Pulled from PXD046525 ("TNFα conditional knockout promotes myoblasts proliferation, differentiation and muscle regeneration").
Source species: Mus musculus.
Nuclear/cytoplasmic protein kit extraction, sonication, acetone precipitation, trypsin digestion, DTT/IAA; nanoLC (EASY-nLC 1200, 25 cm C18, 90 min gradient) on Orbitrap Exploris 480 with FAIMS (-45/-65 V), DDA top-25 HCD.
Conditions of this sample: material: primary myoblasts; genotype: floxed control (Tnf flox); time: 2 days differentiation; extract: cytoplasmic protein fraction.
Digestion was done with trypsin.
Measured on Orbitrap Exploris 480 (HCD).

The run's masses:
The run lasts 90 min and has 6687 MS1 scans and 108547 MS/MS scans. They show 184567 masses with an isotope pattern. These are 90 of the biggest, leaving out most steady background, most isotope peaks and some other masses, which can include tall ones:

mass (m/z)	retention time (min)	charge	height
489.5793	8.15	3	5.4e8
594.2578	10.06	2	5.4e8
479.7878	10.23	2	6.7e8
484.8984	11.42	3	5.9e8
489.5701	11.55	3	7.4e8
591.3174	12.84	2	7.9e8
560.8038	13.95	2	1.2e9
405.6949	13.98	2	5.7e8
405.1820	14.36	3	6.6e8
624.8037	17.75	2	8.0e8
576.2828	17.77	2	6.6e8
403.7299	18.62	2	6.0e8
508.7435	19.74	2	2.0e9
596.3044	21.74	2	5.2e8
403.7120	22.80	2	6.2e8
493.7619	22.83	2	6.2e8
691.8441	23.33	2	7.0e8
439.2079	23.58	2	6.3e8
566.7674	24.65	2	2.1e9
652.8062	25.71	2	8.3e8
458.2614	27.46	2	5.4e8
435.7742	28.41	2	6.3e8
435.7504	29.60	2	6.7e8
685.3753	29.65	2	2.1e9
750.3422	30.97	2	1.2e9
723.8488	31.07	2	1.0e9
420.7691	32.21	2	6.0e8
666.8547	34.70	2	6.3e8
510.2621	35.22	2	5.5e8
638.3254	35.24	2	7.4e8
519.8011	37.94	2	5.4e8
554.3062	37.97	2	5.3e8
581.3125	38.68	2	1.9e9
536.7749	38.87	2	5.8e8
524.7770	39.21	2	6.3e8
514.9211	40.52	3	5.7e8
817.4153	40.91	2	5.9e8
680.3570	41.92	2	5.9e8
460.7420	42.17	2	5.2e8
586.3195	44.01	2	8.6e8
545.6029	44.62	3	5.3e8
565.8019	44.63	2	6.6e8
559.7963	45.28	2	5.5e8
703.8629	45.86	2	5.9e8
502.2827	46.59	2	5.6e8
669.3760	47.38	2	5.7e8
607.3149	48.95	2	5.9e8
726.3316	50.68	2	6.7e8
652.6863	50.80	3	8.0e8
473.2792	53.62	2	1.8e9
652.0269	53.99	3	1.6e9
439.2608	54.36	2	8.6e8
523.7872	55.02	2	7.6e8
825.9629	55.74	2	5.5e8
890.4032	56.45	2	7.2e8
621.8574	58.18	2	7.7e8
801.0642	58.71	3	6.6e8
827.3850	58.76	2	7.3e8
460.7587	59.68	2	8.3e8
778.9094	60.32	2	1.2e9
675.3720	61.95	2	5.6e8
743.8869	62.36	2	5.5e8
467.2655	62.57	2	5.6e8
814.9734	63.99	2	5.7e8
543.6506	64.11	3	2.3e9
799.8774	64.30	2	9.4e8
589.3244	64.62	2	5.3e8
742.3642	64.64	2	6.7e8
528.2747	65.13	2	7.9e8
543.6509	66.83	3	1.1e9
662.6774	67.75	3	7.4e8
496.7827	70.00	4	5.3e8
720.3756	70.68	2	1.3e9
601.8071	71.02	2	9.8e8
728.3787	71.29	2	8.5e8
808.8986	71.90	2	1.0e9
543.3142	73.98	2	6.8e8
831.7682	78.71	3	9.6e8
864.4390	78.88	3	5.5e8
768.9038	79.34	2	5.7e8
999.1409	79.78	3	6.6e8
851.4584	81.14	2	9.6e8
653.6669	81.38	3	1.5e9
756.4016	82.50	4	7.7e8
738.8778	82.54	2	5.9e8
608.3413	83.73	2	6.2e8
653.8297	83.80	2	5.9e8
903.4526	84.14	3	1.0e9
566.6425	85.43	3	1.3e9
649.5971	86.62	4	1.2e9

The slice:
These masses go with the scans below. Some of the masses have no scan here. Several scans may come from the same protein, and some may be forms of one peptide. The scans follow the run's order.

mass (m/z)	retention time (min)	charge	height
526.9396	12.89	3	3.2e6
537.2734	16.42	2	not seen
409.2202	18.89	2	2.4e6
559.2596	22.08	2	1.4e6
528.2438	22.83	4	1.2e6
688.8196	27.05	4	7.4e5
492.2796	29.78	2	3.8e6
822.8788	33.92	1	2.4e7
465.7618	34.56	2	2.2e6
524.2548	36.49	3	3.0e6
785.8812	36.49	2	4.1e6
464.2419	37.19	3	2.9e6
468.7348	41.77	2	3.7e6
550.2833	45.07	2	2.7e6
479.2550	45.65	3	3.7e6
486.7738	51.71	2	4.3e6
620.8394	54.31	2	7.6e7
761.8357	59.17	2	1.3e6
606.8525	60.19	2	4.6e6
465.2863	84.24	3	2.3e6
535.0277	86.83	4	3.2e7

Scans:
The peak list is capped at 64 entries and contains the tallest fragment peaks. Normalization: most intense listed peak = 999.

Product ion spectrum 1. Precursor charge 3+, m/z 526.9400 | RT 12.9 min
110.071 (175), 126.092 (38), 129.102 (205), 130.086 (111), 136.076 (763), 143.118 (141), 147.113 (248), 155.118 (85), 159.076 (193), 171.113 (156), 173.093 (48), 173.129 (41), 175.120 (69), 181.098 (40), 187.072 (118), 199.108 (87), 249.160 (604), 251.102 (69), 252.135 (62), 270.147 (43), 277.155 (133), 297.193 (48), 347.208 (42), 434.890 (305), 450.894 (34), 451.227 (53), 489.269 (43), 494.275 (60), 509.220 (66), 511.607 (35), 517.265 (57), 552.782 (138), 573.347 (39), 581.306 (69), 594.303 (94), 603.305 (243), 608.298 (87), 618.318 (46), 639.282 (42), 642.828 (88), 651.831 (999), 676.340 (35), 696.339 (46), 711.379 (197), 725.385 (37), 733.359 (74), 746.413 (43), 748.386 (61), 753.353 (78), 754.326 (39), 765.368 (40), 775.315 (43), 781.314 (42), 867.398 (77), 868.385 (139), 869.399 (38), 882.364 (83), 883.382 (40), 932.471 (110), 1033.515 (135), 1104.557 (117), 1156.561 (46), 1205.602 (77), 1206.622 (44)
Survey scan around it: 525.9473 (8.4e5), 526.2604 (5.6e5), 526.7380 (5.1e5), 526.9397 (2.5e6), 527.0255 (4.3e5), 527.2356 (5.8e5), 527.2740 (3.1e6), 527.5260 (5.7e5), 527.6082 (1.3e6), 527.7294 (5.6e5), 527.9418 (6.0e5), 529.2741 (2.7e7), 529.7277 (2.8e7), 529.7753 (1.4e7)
Annotation: 147.113 is y1; 489.269 is y4; 618.318 is y5; 746.413 is y6; 932.471 is y8; 1033.515 is y9; 517.265 is y9(2+); 1104.557 is y10; 552.782 is y10(2+); 1205.602 is y11; 603.305 is y11(2+); 651.831 is y12(2+); 434.890 is y12(3+); 733.359 is y13(2+); 277.155 is b2; 129.102 is y1-H2O; 130.086 is y1-NH3; 594.303 is y11-H2O(2+); 642.828 is y12-H2O(2+); 249.160 is a2; 159.076 is internal-TG; 171.113 is internal-PT-CO; 173.093 is internal-TA; 181.098 is internal-PT-H2O; 187.072 is internal-GE; 199.108 is internal-PT; 252.135 is internal-PTA-H2O; 270.147 is internal-PTA; 136.076 is imm. Y
Peptide: IYPTATGEKEENVK [99%]
From: Tyrosine-protein phosphatase non-receptor type 12 (Ptpn12, P35831)

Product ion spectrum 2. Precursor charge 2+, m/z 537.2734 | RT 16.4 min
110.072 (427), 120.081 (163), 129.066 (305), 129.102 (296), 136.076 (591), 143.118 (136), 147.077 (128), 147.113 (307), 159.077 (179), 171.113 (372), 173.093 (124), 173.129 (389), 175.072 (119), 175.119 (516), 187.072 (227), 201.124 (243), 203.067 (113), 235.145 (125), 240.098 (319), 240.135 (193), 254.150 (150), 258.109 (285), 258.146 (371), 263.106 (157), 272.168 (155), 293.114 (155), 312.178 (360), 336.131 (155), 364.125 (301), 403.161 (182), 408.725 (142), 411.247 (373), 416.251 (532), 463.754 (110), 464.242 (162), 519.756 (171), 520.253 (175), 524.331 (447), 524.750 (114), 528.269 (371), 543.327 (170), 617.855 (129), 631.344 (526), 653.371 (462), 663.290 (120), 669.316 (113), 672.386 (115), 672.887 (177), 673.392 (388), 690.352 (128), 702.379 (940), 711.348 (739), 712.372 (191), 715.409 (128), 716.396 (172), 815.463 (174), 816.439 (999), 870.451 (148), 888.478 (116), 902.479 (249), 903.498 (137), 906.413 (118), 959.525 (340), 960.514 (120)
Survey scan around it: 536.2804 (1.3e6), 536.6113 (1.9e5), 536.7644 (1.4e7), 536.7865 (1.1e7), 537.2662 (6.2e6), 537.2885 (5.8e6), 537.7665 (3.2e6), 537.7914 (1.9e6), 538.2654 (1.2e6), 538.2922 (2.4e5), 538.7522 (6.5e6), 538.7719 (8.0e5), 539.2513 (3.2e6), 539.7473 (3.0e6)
Annotation: 175.119 is y1; 312.178 is y2; 411.247 is y3; 524.331 is y4; 653.371 is y5; 816.439 is y6; 408.725 is y6(2+); 258.109 is b2; 464.242 is y7-NH3(2+); 240.098 is b2-H2O; 403.161 is b3-H2O; 528.269 is parent-H2O(2+); 110.072 is imm. H; 136.076 is imm. Y
Peptide: EQYELVHR [99%]
From: Tyrosine-protein phosphatase non-receptor type 12 (Ptpn12, P35831)

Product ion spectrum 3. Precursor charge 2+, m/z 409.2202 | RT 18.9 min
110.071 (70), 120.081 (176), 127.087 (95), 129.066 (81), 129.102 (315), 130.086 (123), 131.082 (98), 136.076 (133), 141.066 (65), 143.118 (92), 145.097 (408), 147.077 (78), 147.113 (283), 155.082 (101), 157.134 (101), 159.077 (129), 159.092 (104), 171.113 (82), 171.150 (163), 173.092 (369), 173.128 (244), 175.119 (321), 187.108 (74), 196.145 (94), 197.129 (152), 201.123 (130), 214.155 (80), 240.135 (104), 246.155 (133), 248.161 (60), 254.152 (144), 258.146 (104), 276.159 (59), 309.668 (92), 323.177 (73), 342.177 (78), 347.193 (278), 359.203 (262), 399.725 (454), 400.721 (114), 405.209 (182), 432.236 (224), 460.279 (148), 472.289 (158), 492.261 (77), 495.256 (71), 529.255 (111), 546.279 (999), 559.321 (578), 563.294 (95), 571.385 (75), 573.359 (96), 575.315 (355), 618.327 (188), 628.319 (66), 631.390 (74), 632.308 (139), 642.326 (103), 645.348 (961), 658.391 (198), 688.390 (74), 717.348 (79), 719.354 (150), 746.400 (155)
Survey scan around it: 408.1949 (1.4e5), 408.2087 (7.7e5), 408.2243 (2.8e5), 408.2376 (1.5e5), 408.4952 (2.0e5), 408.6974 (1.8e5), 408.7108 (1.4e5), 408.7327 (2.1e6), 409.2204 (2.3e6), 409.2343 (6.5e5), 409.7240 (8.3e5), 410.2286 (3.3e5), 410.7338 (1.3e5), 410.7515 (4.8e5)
Annotation: 175.119 is y1; 246.155 is y2; 432.236 is y3; 546.279 is y4; 645.348 is y5; 323.177 is y5(2+); 746.400 is y6; 173.092 is b2; 529.255 is y4-NH3; 628.319 is y5-NH3; 155.082 is b2-H2O; 254.152 is b3-H2O; 145.097 is a2; 159.092 is imm. W
Peptide: ATVNWAR [99%]
From: Zinc finger protein-like 1 (Zfpl1, Q9DB43)

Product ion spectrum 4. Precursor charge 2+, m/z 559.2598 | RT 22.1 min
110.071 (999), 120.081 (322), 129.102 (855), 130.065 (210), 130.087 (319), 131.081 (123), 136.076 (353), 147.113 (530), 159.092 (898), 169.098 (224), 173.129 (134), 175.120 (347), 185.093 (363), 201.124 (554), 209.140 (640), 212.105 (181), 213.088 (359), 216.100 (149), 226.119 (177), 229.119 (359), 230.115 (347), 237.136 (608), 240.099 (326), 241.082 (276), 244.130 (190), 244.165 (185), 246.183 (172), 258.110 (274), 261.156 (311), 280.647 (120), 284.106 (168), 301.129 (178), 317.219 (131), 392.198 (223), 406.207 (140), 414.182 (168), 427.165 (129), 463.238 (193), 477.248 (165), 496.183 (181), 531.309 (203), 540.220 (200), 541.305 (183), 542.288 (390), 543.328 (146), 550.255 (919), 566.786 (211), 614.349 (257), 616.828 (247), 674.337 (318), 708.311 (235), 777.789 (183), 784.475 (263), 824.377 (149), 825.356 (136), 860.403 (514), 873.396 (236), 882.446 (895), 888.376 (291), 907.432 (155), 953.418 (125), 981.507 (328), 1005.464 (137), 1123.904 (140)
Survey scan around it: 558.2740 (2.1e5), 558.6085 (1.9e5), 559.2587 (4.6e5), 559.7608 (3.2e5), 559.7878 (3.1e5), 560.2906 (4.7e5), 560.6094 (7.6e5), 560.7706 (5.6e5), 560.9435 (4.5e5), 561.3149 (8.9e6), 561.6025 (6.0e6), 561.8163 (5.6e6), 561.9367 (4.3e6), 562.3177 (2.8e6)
Annotation: 147.113 is y1; 261.156 is y2; 392.198 is y3; 463.238 is y4; 280.647 is y5(2+); 674.337 is y6; 860.403 is y7; 258.110 is b2; 129.102 is y1-H2O; 130.087 is y1-NH3; 244.130 is y2-NH3; 240.099 is b2-H2O; 241.082 is b2-NH3; 427.165 is b3-NH3; 540.220 is b4-H2O; 708.311 is b6-H2O; 230.115 is a2; 550.255 is parent-H2O(2+); 414.182 is internal-NPAM; 159.092 is imm. W
Peptide: QEWNPAMNK [99%]
From: Biorientation of chromosomes in cell division protein 1 (Bod1, Q5SQY2)
Likely also present: HVYEIAC(+57.02)VK (2+, m/z 559.79): 237.136 is b2; 246.183 is y2; 477.248 is y4; 873.396 is b7; 882.446 is y7; 981.507 is y8

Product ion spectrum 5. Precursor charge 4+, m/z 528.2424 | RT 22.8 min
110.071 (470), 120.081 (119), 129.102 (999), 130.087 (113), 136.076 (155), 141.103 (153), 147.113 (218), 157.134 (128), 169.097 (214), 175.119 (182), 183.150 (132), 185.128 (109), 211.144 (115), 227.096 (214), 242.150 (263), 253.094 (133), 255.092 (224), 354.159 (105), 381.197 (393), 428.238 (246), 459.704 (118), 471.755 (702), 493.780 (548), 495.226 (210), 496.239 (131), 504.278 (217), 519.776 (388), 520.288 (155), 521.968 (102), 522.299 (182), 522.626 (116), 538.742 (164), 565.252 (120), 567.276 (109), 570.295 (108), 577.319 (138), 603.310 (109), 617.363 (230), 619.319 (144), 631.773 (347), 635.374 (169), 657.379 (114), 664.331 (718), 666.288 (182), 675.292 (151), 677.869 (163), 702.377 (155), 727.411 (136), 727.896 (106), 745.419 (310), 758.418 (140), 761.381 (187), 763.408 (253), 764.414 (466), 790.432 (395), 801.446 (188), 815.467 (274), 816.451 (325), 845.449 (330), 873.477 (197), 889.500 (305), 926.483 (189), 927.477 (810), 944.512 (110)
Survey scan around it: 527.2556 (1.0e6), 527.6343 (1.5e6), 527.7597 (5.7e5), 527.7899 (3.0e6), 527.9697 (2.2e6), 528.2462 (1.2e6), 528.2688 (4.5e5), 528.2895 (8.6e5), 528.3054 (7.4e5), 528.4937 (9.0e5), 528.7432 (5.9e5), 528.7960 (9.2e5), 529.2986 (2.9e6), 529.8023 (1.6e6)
Annotation: 147.113 is y1; 496.239 is y4; 567.276 is y5; 664.331 is y6; 761.381 is y7; 381.197 is y7(2+); 253.094 is b2; 459.704 is b9(2+); 495.226 is b10(2+); 538.742 is b11(2+); 631.773 is b13(2+); 675.292 is b14(2+); 129.102 is y1-H2O; 130.087 is y1-NH3; 565.252 is b12-H2O(2+); 666.288 is b14-H2O(2+); 110.071 is imm. H; 120.081 is imm. F
Peptide: HDAGGIHTEASADSPPAFSDK [99%]
From: Tyrosine-protein phosphatase non-receptor type 12 (Ptpn12, P35831)

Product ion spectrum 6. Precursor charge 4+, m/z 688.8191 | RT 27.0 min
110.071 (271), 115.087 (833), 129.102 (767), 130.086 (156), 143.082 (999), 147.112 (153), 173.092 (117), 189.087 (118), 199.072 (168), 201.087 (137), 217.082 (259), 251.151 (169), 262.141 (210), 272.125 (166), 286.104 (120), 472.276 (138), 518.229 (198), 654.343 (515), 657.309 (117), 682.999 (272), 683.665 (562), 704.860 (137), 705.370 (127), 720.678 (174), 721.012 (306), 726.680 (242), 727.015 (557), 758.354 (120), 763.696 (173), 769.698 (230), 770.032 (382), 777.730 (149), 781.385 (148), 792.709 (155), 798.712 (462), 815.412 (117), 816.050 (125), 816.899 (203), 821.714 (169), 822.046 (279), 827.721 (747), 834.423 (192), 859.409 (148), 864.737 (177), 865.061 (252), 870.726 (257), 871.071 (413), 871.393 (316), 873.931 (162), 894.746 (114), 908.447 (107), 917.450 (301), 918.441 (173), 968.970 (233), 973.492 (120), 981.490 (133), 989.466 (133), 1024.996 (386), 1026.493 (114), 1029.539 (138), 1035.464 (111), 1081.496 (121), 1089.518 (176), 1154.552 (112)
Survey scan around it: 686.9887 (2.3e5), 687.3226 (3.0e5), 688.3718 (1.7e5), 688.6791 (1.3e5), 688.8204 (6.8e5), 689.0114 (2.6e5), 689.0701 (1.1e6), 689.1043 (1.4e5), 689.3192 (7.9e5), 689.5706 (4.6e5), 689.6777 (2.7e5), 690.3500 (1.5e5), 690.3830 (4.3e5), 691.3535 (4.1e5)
Annotation: 147.112 is y1; 262.141 is y2; 472.276 is y4; 654.343 is y11(2+); 704.860 is y12(2+); 816.899 is y14(2+); 873.931 is y15(2+); 917.450 is y16(2+); 981.490 is y17(2+); 1024.996 is y18(2+); 683.665 is y18(3+); 1089.518 is y19(2+); 726.680 is y19(3+); 769.698 is y20(3+); 798.712 is y21(3+); 827.721 is y22(3+); 870.726 is y23(3+); 143.082 is b2; 272.125 is b3; 129.102 is y1-H2O; 130.086 is y1-NH3; 908.447 is y16-H2O(2+); 115.087 is a2; 173.092 is internal-AE-CO; 189.087 is internal-ES-CO; 199.072 is internal-ES-H2O; 201.087 is internal-AE; 217.082 is internal-ES; 110.071 is imm. H; 727.015 is y19(3+) M+1; 770.032 is y20(3+) M+1
Peptide: AAESSEESQSNSHTPPRPDC(+57.02)LPLDK [99%]
From: Tyrosine-protein phosphatase non-receptor type 12 (Ptpn12, P35831)

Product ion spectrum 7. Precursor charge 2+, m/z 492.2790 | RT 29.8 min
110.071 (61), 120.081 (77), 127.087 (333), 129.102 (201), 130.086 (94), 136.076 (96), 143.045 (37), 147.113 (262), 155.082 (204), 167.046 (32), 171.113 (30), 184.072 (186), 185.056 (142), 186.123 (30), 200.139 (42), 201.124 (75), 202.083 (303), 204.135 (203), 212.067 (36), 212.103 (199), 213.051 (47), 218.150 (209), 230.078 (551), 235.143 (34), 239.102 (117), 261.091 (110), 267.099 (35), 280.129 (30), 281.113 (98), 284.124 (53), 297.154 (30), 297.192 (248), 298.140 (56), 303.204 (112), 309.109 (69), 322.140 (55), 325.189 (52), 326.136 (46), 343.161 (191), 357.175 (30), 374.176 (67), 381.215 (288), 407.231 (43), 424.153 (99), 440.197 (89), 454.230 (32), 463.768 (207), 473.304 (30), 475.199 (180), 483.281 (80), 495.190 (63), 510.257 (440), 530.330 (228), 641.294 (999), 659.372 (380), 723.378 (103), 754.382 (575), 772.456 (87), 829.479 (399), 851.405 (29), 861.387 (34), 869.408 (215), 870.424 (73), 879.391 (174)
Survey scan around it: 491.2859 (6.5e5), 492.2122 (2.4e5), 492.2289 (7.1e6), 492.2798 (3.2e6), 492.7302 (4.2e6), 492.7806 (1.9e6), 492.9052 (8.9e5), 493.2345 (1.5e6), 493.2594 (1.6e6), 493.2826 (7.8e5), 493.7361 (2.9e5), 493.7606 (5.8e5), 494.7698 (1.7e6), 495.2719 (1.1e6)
Annotation: 147.113 is y1; 204.135 is y2; 303.204 is y3; 473.304 is y5; 530.330 is y6; 659.372 is y7; 772.456 is y8; 829.479 is y9; 463.768 is y10(2+); 155.082 is b2; 212.103 is b3; 325.189 is b4; 454.230 is b5; 129.102 is y1-H2O; 130.086 is y1-NH3; 186.123 is y2-H2O; 127.087 is a2; 297.192 is a4; 357.175 is internal-GLEG
Peptide: GPGLEGGIVGK [50%]; alternatively GPGLEGGLVGK [50%]
Leucine and isoleucine cannot be told apart here.
From: Filamin-A (Flna, Q8BTM8) (or a close relative)

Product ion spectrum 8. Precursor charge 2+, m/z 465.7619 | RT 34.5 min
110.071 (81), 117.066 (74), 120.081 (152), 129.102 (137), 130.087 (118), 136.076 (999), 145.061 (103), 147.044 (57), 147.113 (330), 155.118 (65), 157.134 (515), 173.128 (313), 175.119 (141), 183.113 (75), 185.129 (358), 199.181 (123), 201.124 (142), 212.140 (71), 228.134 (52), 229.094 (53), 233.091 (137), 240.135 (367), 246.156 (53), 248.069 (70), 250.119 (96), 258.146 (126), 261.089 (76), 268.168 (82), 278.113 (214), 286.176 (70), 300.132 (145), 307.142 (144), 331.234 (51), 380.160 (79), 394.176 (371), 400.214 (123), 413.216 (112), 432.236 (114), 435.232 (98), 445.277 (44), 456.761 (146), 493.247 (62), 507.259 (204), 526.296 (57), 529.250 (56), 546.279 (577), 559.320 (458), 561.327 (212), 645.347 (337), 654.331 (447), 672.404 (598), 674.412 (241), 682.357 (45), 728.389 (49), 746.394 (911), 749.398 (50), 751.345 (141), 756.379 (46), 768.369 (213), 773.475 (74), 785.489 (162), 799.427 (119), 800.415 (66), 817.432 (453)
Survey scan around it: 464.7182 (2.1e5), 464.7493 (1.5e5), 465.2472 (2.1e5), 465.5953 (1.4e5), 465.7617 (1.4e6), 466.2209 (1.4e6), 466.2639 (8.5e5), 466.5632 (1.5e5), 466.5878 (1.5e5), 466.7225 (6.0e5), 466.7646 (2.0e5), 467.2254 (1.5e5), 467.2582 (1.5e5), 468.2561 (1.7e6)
Relative to scan 3, the neutral mass is about 113.08 Da heavier. Recurring here: that scan's y1, y2, y3, y4, y5 and y6. Moved by the same mass: scan 3's b2 to 286.176 (b3 here).
Annotation: 175.119 is y1; 246.156 is y2; 432.236 is y3; 546.279 is y4; 645.347 is y5; 746.394 is y6; 817.432 is y7; 185.129 is b2; 286.176 is b3; 529.250 is y4-NH3; 728.389 is y6-H2O; 799.427 is y7-H2O; 400.214 is y7-H2O(2+); 268.168 is b3-H2O; 157.134 is a2; 456.761 is parent-H2O(2+)
Peptide: LATVNWAR [99%]
From: Zinc finger protein-like 1 (Zfpl1, Q9DB43)
Likely also present: YNFLSC(+57.02)K (2+, m/z 466.22): 147.113 is y1; 278.113 is b2; 307.142 is y2; 394.176 is y3; 507.259 is y4; 654.331 is y5; 768.369 is y6

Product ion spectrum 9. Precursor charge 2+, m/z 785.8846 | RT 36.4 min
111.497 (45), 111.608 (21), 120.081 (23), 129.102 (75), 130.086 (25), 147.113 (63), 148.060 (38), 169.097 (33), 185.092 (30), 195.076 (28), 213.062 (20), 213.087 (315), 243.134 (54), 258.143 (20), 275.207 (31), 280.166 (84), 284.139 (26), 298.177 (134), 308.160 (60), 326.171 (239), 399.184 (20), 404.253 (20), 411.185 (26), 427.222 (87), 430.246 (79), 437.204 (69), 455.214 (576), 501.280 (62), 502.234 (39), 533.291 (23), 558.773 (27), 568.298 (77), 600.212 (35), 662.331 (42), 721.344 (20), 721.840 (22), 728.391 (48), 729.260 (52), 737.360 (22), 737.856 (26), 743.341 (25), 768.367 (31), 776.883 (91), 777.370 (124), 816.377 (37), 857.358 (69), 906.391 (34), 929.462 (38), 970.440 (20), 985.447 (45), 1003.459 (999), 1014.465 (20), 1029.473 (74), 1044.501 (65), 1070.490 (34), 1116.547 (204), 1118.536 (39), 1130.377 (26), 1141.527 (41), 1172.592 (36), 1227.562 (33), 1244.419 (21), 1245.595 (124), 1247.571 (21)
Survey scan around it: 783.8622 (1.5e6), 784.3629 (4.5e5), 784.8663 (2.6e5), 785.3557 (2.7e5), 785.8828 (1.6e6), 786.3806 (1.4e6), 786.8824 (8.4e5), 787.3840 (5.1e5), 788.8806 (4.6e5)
Annotation: 147.113 is y1; 430.246 is y3; 501.280 is y4; 816.377 is y7; 929.462 is y8; 1044.501 is y9; 1172.592 is y10; 737.360 is y13(2+); 169.097 is b2; 399.184 is b4; 1070.490 is b10; 1141.527 is b11; 129.102 is y1-H2O; 130.086 is y1-NH3; 776.883 is parent-H2O(2+); 777.370 is parent-NH3(2+); 737.856 is y13(2+) M+1
Peptide: PATEKDLAEDAPWK [85%]
From: Filamin-A (Flna, Q8BTM8)

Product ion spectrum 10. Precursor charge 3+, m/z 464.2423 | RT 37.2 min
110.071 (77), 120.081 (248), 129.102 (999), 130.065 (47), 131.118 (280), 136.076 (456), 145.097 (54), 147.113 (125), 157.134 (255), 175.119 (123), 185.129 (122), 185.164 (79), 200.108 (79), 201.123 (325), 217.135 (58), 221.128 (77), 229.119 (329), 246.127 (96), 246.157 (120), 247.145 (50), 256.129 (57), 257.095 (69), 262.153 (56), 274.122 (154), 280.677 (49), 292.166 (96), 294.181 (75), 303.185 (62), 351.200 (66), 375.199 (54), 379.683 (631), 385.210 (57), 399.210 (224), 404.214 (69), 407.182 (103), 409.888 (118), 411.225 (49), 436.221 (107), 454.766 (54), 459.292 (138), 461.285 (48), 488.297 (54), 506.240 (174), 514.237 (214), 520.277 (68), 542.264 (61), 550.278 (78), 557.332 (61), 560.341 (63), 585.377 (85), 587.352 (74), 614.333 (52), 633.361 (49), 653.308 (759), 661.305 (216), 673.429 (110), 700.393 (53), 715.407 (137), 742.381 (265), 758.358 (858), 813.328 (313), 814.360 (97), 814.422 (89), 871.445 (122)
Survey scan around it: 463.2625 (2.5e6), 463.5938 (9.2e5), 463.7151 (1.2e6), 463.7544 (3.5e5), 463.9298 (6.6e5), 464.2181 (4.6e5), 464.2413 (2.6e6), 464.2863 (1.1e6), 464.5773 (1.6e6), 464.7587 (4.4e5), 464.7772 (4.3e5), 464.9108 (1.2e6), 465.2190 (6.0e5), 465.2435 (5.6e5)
Annotation: 175.119 is y1; 262.153 is y2; 399.210 is y3; 200.108 is y3(2+); 514.237 is y4; 661.305 is y5; 758.358 is y6; 379.683 is y6(2+); 871.445 is y7; 436.221 is y7(2+); 550.278 is y9(2+); 614.333 is y10(2+); 409.888 is y10(3+); 292.166 is b2; 520.277 is b4; 633.361 is b5; 110.071 is imm. H; 120.081 is imm. F; 136.076 is imm. Y
Peptide: YKDILPFDHSR [99%]
From: Tyrosine-protein phosphatase non-receptor type 12 (Ptpn12, P35831)

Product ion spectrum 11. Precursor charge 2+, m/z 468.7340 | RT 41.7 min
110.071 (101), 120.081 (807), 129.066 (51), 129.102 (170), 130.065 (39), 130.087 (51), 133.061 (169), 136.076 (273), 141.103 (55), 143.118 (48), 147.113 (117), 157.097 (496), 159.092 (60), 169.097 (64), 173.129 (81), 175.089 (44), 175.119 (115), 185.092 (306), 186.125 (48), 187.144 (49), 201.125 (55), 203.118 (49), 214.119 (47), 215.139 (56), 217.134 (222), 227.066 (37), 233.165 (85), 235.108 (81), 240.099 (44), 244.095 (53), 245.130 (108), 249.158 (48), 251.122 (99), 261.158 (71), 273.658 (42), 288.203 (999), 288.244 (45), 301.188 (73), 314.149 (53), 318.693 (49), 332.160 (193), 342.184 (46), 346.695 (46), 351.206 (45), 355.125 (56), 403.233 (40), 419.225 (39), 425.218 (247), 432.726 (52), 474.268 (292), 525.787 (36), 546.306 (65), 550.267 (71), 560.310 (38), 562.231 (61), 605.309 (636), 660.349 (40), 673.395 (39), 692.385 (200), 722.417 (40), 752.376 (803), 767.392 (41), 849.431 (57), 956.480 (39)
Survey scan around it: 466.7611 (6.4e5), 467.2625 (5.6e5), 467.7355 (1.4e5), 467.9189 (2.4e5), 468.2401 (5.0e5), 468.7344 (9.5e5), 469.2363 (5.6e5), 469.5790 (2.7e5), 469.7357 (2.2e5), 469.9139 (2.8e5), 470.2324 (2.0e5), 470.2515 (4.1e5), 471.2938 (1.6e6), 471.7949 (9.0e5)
Annotation: 175.119 is y1; 288.203 is y2; 403.233 is y3; 474.268 is y4; 605.309 is y5; 752.376 is y6; 849.431 is y7; 425.218 is y7(2+); 185.092 is b2; 332.160 is b3; 314.149 is b3-H2O; 157.097 is a2; 217.134 is internal-PF-CO; 245.130 is internal-PF; 562.231 is internal-PFMAD; 120.081 is imm. F
Peptide: SPFMADIR [99%]
From: Filamin-A (Flna, Q8BTM8)

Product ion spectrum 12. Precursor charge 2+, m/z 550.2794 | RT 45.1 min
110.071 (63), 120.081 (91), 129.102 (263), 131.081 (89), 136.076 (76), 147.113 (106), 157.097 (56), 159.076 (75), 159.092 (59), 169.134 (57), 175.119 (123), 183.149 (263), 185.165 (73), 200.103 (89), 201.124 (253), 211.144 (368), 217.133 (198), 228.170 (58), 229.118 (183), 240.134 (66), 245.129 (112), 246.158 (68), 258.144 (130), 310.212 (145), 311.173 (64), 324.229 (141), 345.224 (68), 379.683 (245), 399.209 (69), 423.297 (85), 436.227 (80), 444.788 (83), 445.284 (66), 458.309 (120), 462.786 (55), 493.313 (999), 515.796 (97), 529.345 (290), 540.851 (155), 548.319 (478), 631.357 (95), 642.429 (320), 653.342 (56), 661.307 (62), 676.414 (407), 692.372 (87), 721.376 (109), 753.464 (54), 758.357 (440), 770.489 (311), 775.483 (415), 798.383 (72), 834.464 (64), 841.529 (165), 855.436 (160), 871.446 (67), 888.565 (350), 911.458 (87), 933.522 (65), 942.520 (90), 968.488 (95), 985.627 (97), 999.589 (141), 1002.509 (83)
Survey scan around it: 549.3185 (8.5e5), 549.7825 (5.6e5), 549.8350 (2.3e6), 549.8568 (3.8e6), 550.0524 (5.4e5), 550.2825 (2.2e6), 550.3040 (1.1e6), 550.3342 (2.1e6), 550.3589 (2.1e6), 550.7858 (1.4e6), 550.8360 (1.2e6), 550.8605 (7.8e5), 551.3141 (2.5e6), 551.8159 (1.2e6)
Relative to scan 10, the neutral mass is about 291.16 Da lighter. Shared peaks include scan 10's y1, y3, y5, y6, y6(2+), y7 and y7(2+). Shifted by that mass: that scan's b4 to 229.118 (b2 here).
Annotation: 175.119 is y1; 399.209 is y3; 661.307 is y5; 758.357 is y6; 379.683 is y6(2+); 871.446 is y7; 436.227 is y7(2+); 229.118 is b2; 201.124 is a2; 110.071 is imm. H; 120.081 is imm. F
Peptide: DILPFDHSR [98%]
From: Tyrosine-protein phosphatase non-receptor type 12 (Ptpn12, P35831)
Likely also present: VGTAQLALVAR (2+, m/z 549.84): 157.097 is b2; 246.158 is y2; 258.144 is b3; 345.224 is y3; 458.309 is y4; 529.345 is y5; 642.429 is y6; 770.489 is y7; 841.529 is y8; 999.589 is y10

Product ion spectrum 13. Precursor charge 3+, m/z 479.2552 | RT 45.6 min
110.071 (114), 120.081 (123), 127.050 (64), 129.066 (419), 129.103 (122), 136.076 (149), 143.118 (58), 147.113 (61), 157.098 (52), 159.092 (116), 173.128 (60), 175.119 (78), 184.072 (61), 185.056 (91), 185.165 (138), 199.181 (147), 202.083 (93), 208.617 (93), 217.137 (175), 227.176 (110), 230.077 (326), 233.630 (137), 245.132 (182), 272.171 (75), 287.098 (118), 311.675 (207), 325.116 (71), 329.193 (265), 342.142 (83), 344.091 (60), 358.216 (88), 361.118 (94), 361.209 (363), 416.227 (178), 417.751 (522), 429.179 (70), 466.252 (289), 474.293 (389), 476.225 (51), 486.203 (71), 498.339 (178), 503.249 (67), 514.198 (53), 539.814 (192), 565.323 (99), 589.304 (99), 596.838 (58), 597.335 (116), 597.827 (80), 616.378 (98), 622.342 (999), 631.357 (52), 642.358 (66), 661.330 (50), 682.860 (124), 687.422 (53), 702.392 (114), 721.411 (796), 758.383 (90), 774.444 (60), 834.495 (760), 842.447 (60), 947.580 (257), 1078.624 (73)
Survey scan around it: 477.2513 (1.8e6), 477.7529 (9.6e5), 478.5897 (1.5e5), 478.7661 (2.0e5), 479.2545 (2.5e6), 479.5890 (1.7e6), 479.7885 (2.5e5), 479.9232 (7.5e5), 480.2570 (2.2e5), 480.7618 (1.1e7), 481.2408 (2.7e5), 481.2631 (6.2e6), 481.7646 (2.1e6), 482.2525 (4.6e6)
Annotation: 175.119 is y1; 272.171 is y2; 329.193 is y3; 466.252 is y4; 233.630 is y4(2+); 565.323 is y5; 622.342 is y6; 311.675 is y6(2+); 721.411 is y7; 361.209 is y7(2+); 834.495 is y8; 417.751 is y8(2+); 947.580 is y9; 474.293 is y9(2+); 1078.624 is y10; 539.814 is y10(2+); 596.838 is y11(2+); 682.860 is y13(2+); 129.066 is b2; 129.103 is internal-VG-CO; 157.098 is internal-VG; 199.181 is internal-LL-CO; 202.083 is internal-N(+0.98)N-CO; 217.137 is internal-ML-CO; 227.176 is internal-LL; 230.077 is internal-N(+0.98)N; 245.132 is internal-ML; 287.098 is internal-GN(+0.98)N; 358.216 is internal-MLL; 361.118 is internal-N(+0.98)NM; 110.071 is imm. H
Peptide: AGN(+0.98)NMLLVGVHGPR [70%]; alternatively AGNN(+0.98)MLLVGVHGPR [25%]
Localization is not certain.
From: Filamin-A (Flna, Q8BTM8)

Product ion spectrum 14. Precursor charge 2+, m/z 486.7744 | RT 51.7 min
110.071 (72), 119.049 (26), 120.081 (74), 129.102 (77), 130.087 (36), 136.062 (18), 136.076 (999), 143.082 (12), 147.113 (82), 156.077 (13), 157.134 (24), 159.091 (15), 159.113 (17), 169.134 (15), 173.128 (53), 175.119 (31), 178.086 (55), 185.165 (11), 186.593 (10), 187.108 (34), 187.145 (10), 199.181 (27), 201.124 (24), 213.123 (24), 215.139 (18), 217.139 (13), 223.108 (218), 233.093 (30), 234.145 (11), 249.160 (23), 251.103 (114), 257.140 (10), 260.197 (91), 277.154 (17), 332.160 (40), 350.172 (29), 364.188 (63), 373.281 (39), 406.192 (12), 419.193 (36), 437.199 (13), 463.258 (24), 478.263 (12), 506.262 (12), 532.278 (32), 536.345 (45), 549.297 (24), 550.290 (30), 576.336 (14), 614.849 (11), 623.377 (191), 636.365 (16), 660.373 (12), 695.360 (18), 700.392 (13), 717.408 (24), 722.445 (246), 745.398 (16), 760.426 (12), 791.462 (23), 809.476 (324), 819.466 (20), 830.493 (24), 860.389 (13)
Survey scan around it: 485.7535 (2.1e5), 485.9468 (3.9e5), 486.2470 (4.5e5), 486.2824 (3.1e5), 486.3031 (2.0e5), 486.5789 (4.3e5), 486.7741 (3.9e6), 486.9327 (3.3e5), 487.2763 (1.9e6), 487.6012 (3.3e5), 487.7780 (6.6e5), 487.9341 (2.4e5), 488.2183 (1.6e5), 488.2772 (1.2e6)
Annotation: 147.113 is y1; 260.197 is y2; 373.281 is y3; 536.345 is y4; 623.377 is y5; 722.445 is y6; 809.476 is y7; 251.103 is b2; 350.172 is b3; 437.199 is b4; 129.102 is y1-H2O; 130.087 is y1-NH3; 791.462 is y7-H2O; 233.093 is b2-H2O; 332.160 is b3-H2O; 419.193 is b4-H2O; 223.108 is a2; 478.263 is parent-NH3(2+); 159.113 is internal-SV-CO; 187.108 is internal-SV; 249.160 is internal-YL-CO; 277.154 is internal-YL; 364.188 is internal-SYL; 463.258 is internal-VSYL; 136.076 is imm. Y
Peptide: YSVSYLLK [99%]
From: Filamin-A (Flna, Q8BTM8)

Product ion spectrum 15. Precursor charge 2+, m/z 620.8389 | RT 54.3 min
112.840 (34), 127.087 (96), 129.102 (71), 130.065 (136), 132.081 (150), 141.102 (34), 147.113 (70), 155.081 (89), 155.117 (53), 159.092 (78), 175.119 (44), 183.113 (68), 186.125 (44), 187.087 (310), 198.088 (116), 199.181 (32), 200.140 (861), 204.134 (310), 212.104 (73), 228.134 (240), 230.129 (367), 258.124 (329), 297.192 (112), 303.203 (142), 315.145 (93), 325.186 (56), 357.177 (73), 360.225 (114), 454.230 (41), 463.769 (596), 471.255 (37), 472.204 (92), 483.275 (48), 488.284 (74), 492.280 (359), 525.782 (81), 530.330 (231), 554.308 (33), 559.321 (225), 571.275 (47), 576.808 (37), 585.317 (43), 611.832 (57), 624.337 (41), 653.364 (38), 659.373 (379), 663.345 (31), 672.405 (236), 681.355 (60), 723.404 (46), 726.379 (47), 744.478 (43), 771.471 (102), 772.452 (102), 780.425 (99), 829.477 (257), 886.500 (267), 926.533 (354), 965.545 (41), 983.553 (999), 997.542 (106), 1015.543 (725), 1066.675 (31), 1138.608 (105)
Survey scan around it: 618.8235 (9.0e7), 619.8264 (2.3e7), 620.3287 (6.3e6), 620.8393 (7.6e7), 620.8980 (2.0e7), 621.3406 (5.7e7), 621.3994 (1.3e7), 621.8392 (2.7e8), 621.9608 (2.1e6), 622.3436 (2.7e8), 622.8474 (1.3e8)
Annotation: 147.113 is y1; 204.134 is y2; 303.203 is y3; 530.330 is y6; 659.373 is y7; 772.452 is y8; 829.477 is y9; 926.533 is y10; 463.769 is y10(2+); 983.553 is y11; 492.280 is y11(2+); 585.317 is y12(2+); 258.124 is b2; 315.145 is b3; 129.102 is y1-H2O; 186.125 is y2-H2O; 965.545 is y11-H2O; 483.275 is y11-H2O(2+); 576.808 is y12-NH3(2+); 230.129 is a2; 611.832 is parent-H2O(2+); 127.087 is internal-GP-CO; 155.081 is internal-GP; 212.104 is internal-GPG; 228.134 is internal-GGI; 325.186 is internal-GPGL; 357.177 is internal-GLEG; 454.230 is internal-PGLEG; 159.092 is imm. W
Peptide: AWGPGLEGGIVGK [99%]
From: Filamin-A (Flna, Q8BTM8)

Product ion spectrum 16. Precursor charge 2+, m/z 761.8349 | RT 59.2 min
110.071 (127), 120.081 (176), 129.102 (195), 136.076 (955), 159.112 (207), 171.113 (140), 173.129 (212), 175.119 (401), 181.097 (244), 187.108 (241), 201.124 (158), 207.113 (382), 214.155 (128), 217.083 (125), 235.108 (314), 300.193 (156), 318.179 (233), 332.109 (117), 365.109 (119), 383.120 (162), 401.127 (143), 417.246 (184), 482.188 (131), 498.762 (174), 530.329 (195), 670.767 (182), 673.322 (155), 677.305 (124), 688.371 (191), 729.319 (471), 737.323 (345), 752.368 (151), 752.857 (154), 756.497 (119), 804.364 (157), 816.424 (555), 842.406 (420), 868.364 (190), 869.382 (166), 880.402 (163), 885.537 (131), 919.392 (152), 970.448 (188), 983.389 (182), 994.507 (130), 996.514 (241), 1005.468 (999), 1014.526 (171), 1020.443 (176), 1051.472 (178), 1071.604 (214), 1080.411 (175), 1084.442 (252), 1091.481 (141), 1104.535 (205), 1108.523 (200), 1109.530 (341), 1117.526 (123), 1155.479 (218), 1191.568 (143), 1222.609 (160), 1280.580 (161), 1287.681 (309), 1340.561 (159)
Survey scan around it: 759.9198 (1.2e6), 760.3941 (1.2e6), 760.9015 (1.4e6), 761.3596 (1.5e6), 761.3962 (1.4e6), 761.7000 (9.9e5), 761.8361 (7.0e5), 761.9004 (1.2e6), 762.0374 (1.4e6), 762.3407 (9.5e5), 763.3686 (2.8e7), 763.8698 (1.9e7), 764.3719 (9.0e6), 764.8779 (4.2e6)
Annotation: 175.119 is y1; 729.319 is y5; 842.406 is y6; 1005.468 is y7; 1104.535 is y8; 1191.568 is y9; 332.109 is b3; 401.127 is b4-H2O; 217.083 is a2; 120.081 is imm. F; 136.076 is imm. Y
Peptide: EDSSVYIFEYDR [90%]
From: EEF1A lysine methyltransferase 1 (Eef1akmt1, Q9CY45)
Likely also present: IPSAVGYQPTLATDMGTM(+15.99)QER (3+, m/z 761.37): 688.371 is b7; 737.323 is y6; 816.424 is b8; 868.364 is y7; 983.389 is y8; 1014.526 is b10; 1084.442 is y9; 1155.479 is y10

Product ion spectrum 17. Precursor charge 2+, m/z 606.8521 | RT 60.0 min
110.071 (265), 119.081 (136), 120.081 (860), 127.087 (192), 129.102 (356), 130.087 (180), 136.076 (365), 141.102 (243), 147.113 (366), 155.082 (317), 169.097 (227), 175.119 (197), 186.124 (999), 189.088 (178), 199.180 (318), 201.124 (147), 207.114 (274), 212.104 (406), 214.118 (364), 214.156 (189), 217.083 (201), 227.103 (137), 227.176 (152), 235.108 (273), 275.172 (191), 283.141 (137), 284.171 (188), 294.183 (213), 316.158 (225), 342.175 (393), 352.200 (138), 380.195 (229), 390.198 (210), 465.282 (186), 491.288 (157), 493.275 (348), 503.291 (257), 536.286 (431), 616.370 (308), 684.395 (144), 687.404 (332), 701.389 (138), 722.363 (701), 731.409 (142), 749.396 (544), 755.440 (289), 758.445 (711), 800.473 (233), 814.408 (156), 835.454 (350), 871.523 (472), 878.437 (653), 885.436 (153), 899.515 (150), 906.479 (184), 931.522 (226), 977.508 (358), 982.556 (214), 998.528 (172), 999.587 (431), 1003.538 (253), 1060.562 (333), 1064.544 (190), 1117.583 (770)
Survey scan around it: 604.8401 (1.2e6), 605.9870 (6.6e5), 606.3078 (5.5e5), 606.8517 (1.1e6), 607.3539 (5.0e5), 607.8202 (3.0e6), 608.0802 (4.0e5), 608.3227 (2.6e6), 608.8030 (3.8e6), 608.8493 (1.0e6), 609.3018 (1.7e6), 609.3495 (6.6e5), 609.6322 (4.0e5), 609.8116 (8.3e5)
Annotation: 147.113 is y1; 275.172 is y2; 390.198 is y3; 503.291 is y4; 616.370 is y5; 687.404 is y6; 758.445 is y7; 871.523 is y8; 999.587 is y9; 214.118 is b2; 342.175 is b3; 129.102 is y1-H2O; 130.087 is y1-NH3; 982.556 is y9-NH3; 491.288 is y9-H2O(2+); 186.124 is a2
Peptide: NVQIAAILDQK [99%]
From: RUN and FYVE domain-containing protein 2 (Rufy2, Q8R4C2)

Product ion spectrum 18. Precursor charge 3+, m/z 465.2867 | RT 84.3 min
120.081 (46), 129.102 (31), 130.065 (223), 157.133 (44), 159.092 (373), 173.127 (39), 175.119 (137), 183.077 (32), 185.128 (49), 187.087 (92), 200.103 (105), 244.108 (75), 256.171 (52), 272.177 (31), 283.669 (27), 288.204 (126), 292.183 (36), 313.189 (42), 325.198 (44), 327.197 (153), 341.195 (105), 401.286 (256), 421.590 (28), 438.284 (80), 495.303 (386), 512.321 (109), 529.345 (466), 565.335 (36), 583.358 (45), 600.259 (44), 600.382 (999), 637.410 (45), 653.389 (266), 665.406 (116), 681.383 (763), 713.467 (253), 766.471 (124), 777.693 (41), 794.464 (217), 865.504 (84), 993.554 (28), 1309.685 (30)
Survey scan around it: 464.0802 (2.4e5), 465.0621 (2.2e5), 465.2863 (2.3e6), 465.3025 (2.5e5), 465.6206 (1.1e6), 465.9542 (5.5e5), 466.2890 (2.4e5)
Annotation: 175.119 is y1; 288.204 is y2; 401.286 is y3; 529.345 is y4; 600.382 is y5; 713.467 is y6; 325.198 is b3; 438.284 is b4; 495.303 is b5; 681.383 is b6; 341.195 is b6(2+); 794.464 is b7; 865.504 is b8; 993.554 is b9; 512.321 is y4-NH3; 583.358 is y5-NH3; 292.183 is y5-NH3(2+); 653.389 is a6; 766.471 is a7; 157.133 is internal-AL-CO; 185.128 is internal-AL; 200.103 is internal-AQ; 244.108 is internal-GW; 313.189 is internal-LAQ; 159.092 is imm. W
Peptide: RPALGWLAQLLR [99%]
From: Zinc finger protein-like 1 (Zfpl1, Q9DB43)

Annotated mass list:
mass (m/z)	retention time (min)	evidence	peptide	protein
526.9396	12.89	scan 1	IYPTATGEKEENVK	Ptpn12
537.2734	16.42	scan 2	EQYELVHR	Ptpn12
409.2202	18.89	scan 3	ATVNWAR	Zfpl1
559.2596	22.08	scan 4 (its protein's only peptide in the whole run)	QEWNPAMNK	Bod1 (rests on one peptide)
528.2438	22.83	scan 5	HDAGGIHTEASADSPPAFSDK	Ptpn12
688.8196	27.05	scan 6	AAESSEESQSNSHTPPRPDC(+57.02)LPLDK	Ptpn12
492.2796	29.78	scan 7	GPGLEGGIVGK (I or L uncertain)	Flna (or a close relative)
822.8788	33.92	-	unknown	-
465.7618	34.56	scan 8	LATVNWAR	Zfpl1
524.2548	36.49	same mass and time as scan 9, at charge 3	PATEKDLAEDAPWK	Flna
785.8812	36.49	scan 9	PATEKDLAEDAPWK	Flna
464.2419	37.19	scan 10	YKDILPFDHSR	Ptpn12
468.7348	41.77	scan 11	SPFMADIR	Flna
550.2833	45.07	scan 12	DILPFDHSR	Ptpn12
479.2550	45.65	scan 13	AGN(+0.98)NMLLVGVHGPR (site uncertain)	Flna
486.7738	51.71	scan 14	YSVSYLLK	Flna
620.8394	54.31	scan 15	AWGPGLEGGIVGK	Flna
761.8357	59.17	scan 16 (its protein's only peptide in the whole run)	EDSSVYIFEYDR	Eef1akmt1 (rests on one peptide)
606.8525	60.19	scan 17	NVQIAAILDQK	Rufy2
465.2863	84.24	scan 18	RPALGWLAQLLR	Zfpl1
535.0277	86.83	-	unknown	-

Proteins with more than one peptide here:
- Scans 1, 2, 5, 6, 10 and 12: 6 peptides of Tyrosine-protein phosphatase non-receptor type 12 (Ptpn12, P35831). These scans cover residues 47-60, 64-74, 281-288, 506-530 and 721-741 of its 775 residues.
- Scans 3, 8 and 18: 3 peptides of Zinc finger protein-like 1 (Zfpl1, Q9DB43). These scans cover residues 122-129 and 238-249 of its 310 residues.
- Scans 7, 9, 11, 13, 14 and 15: 6 peptides of Filamin-A (Flna, Q8BTM8). These scans cover residues 29-42, 581-593, 657-664, 2585-2598 and 2614-2621 of its 2647 residues. 1 of the peptides could also come from a close relative.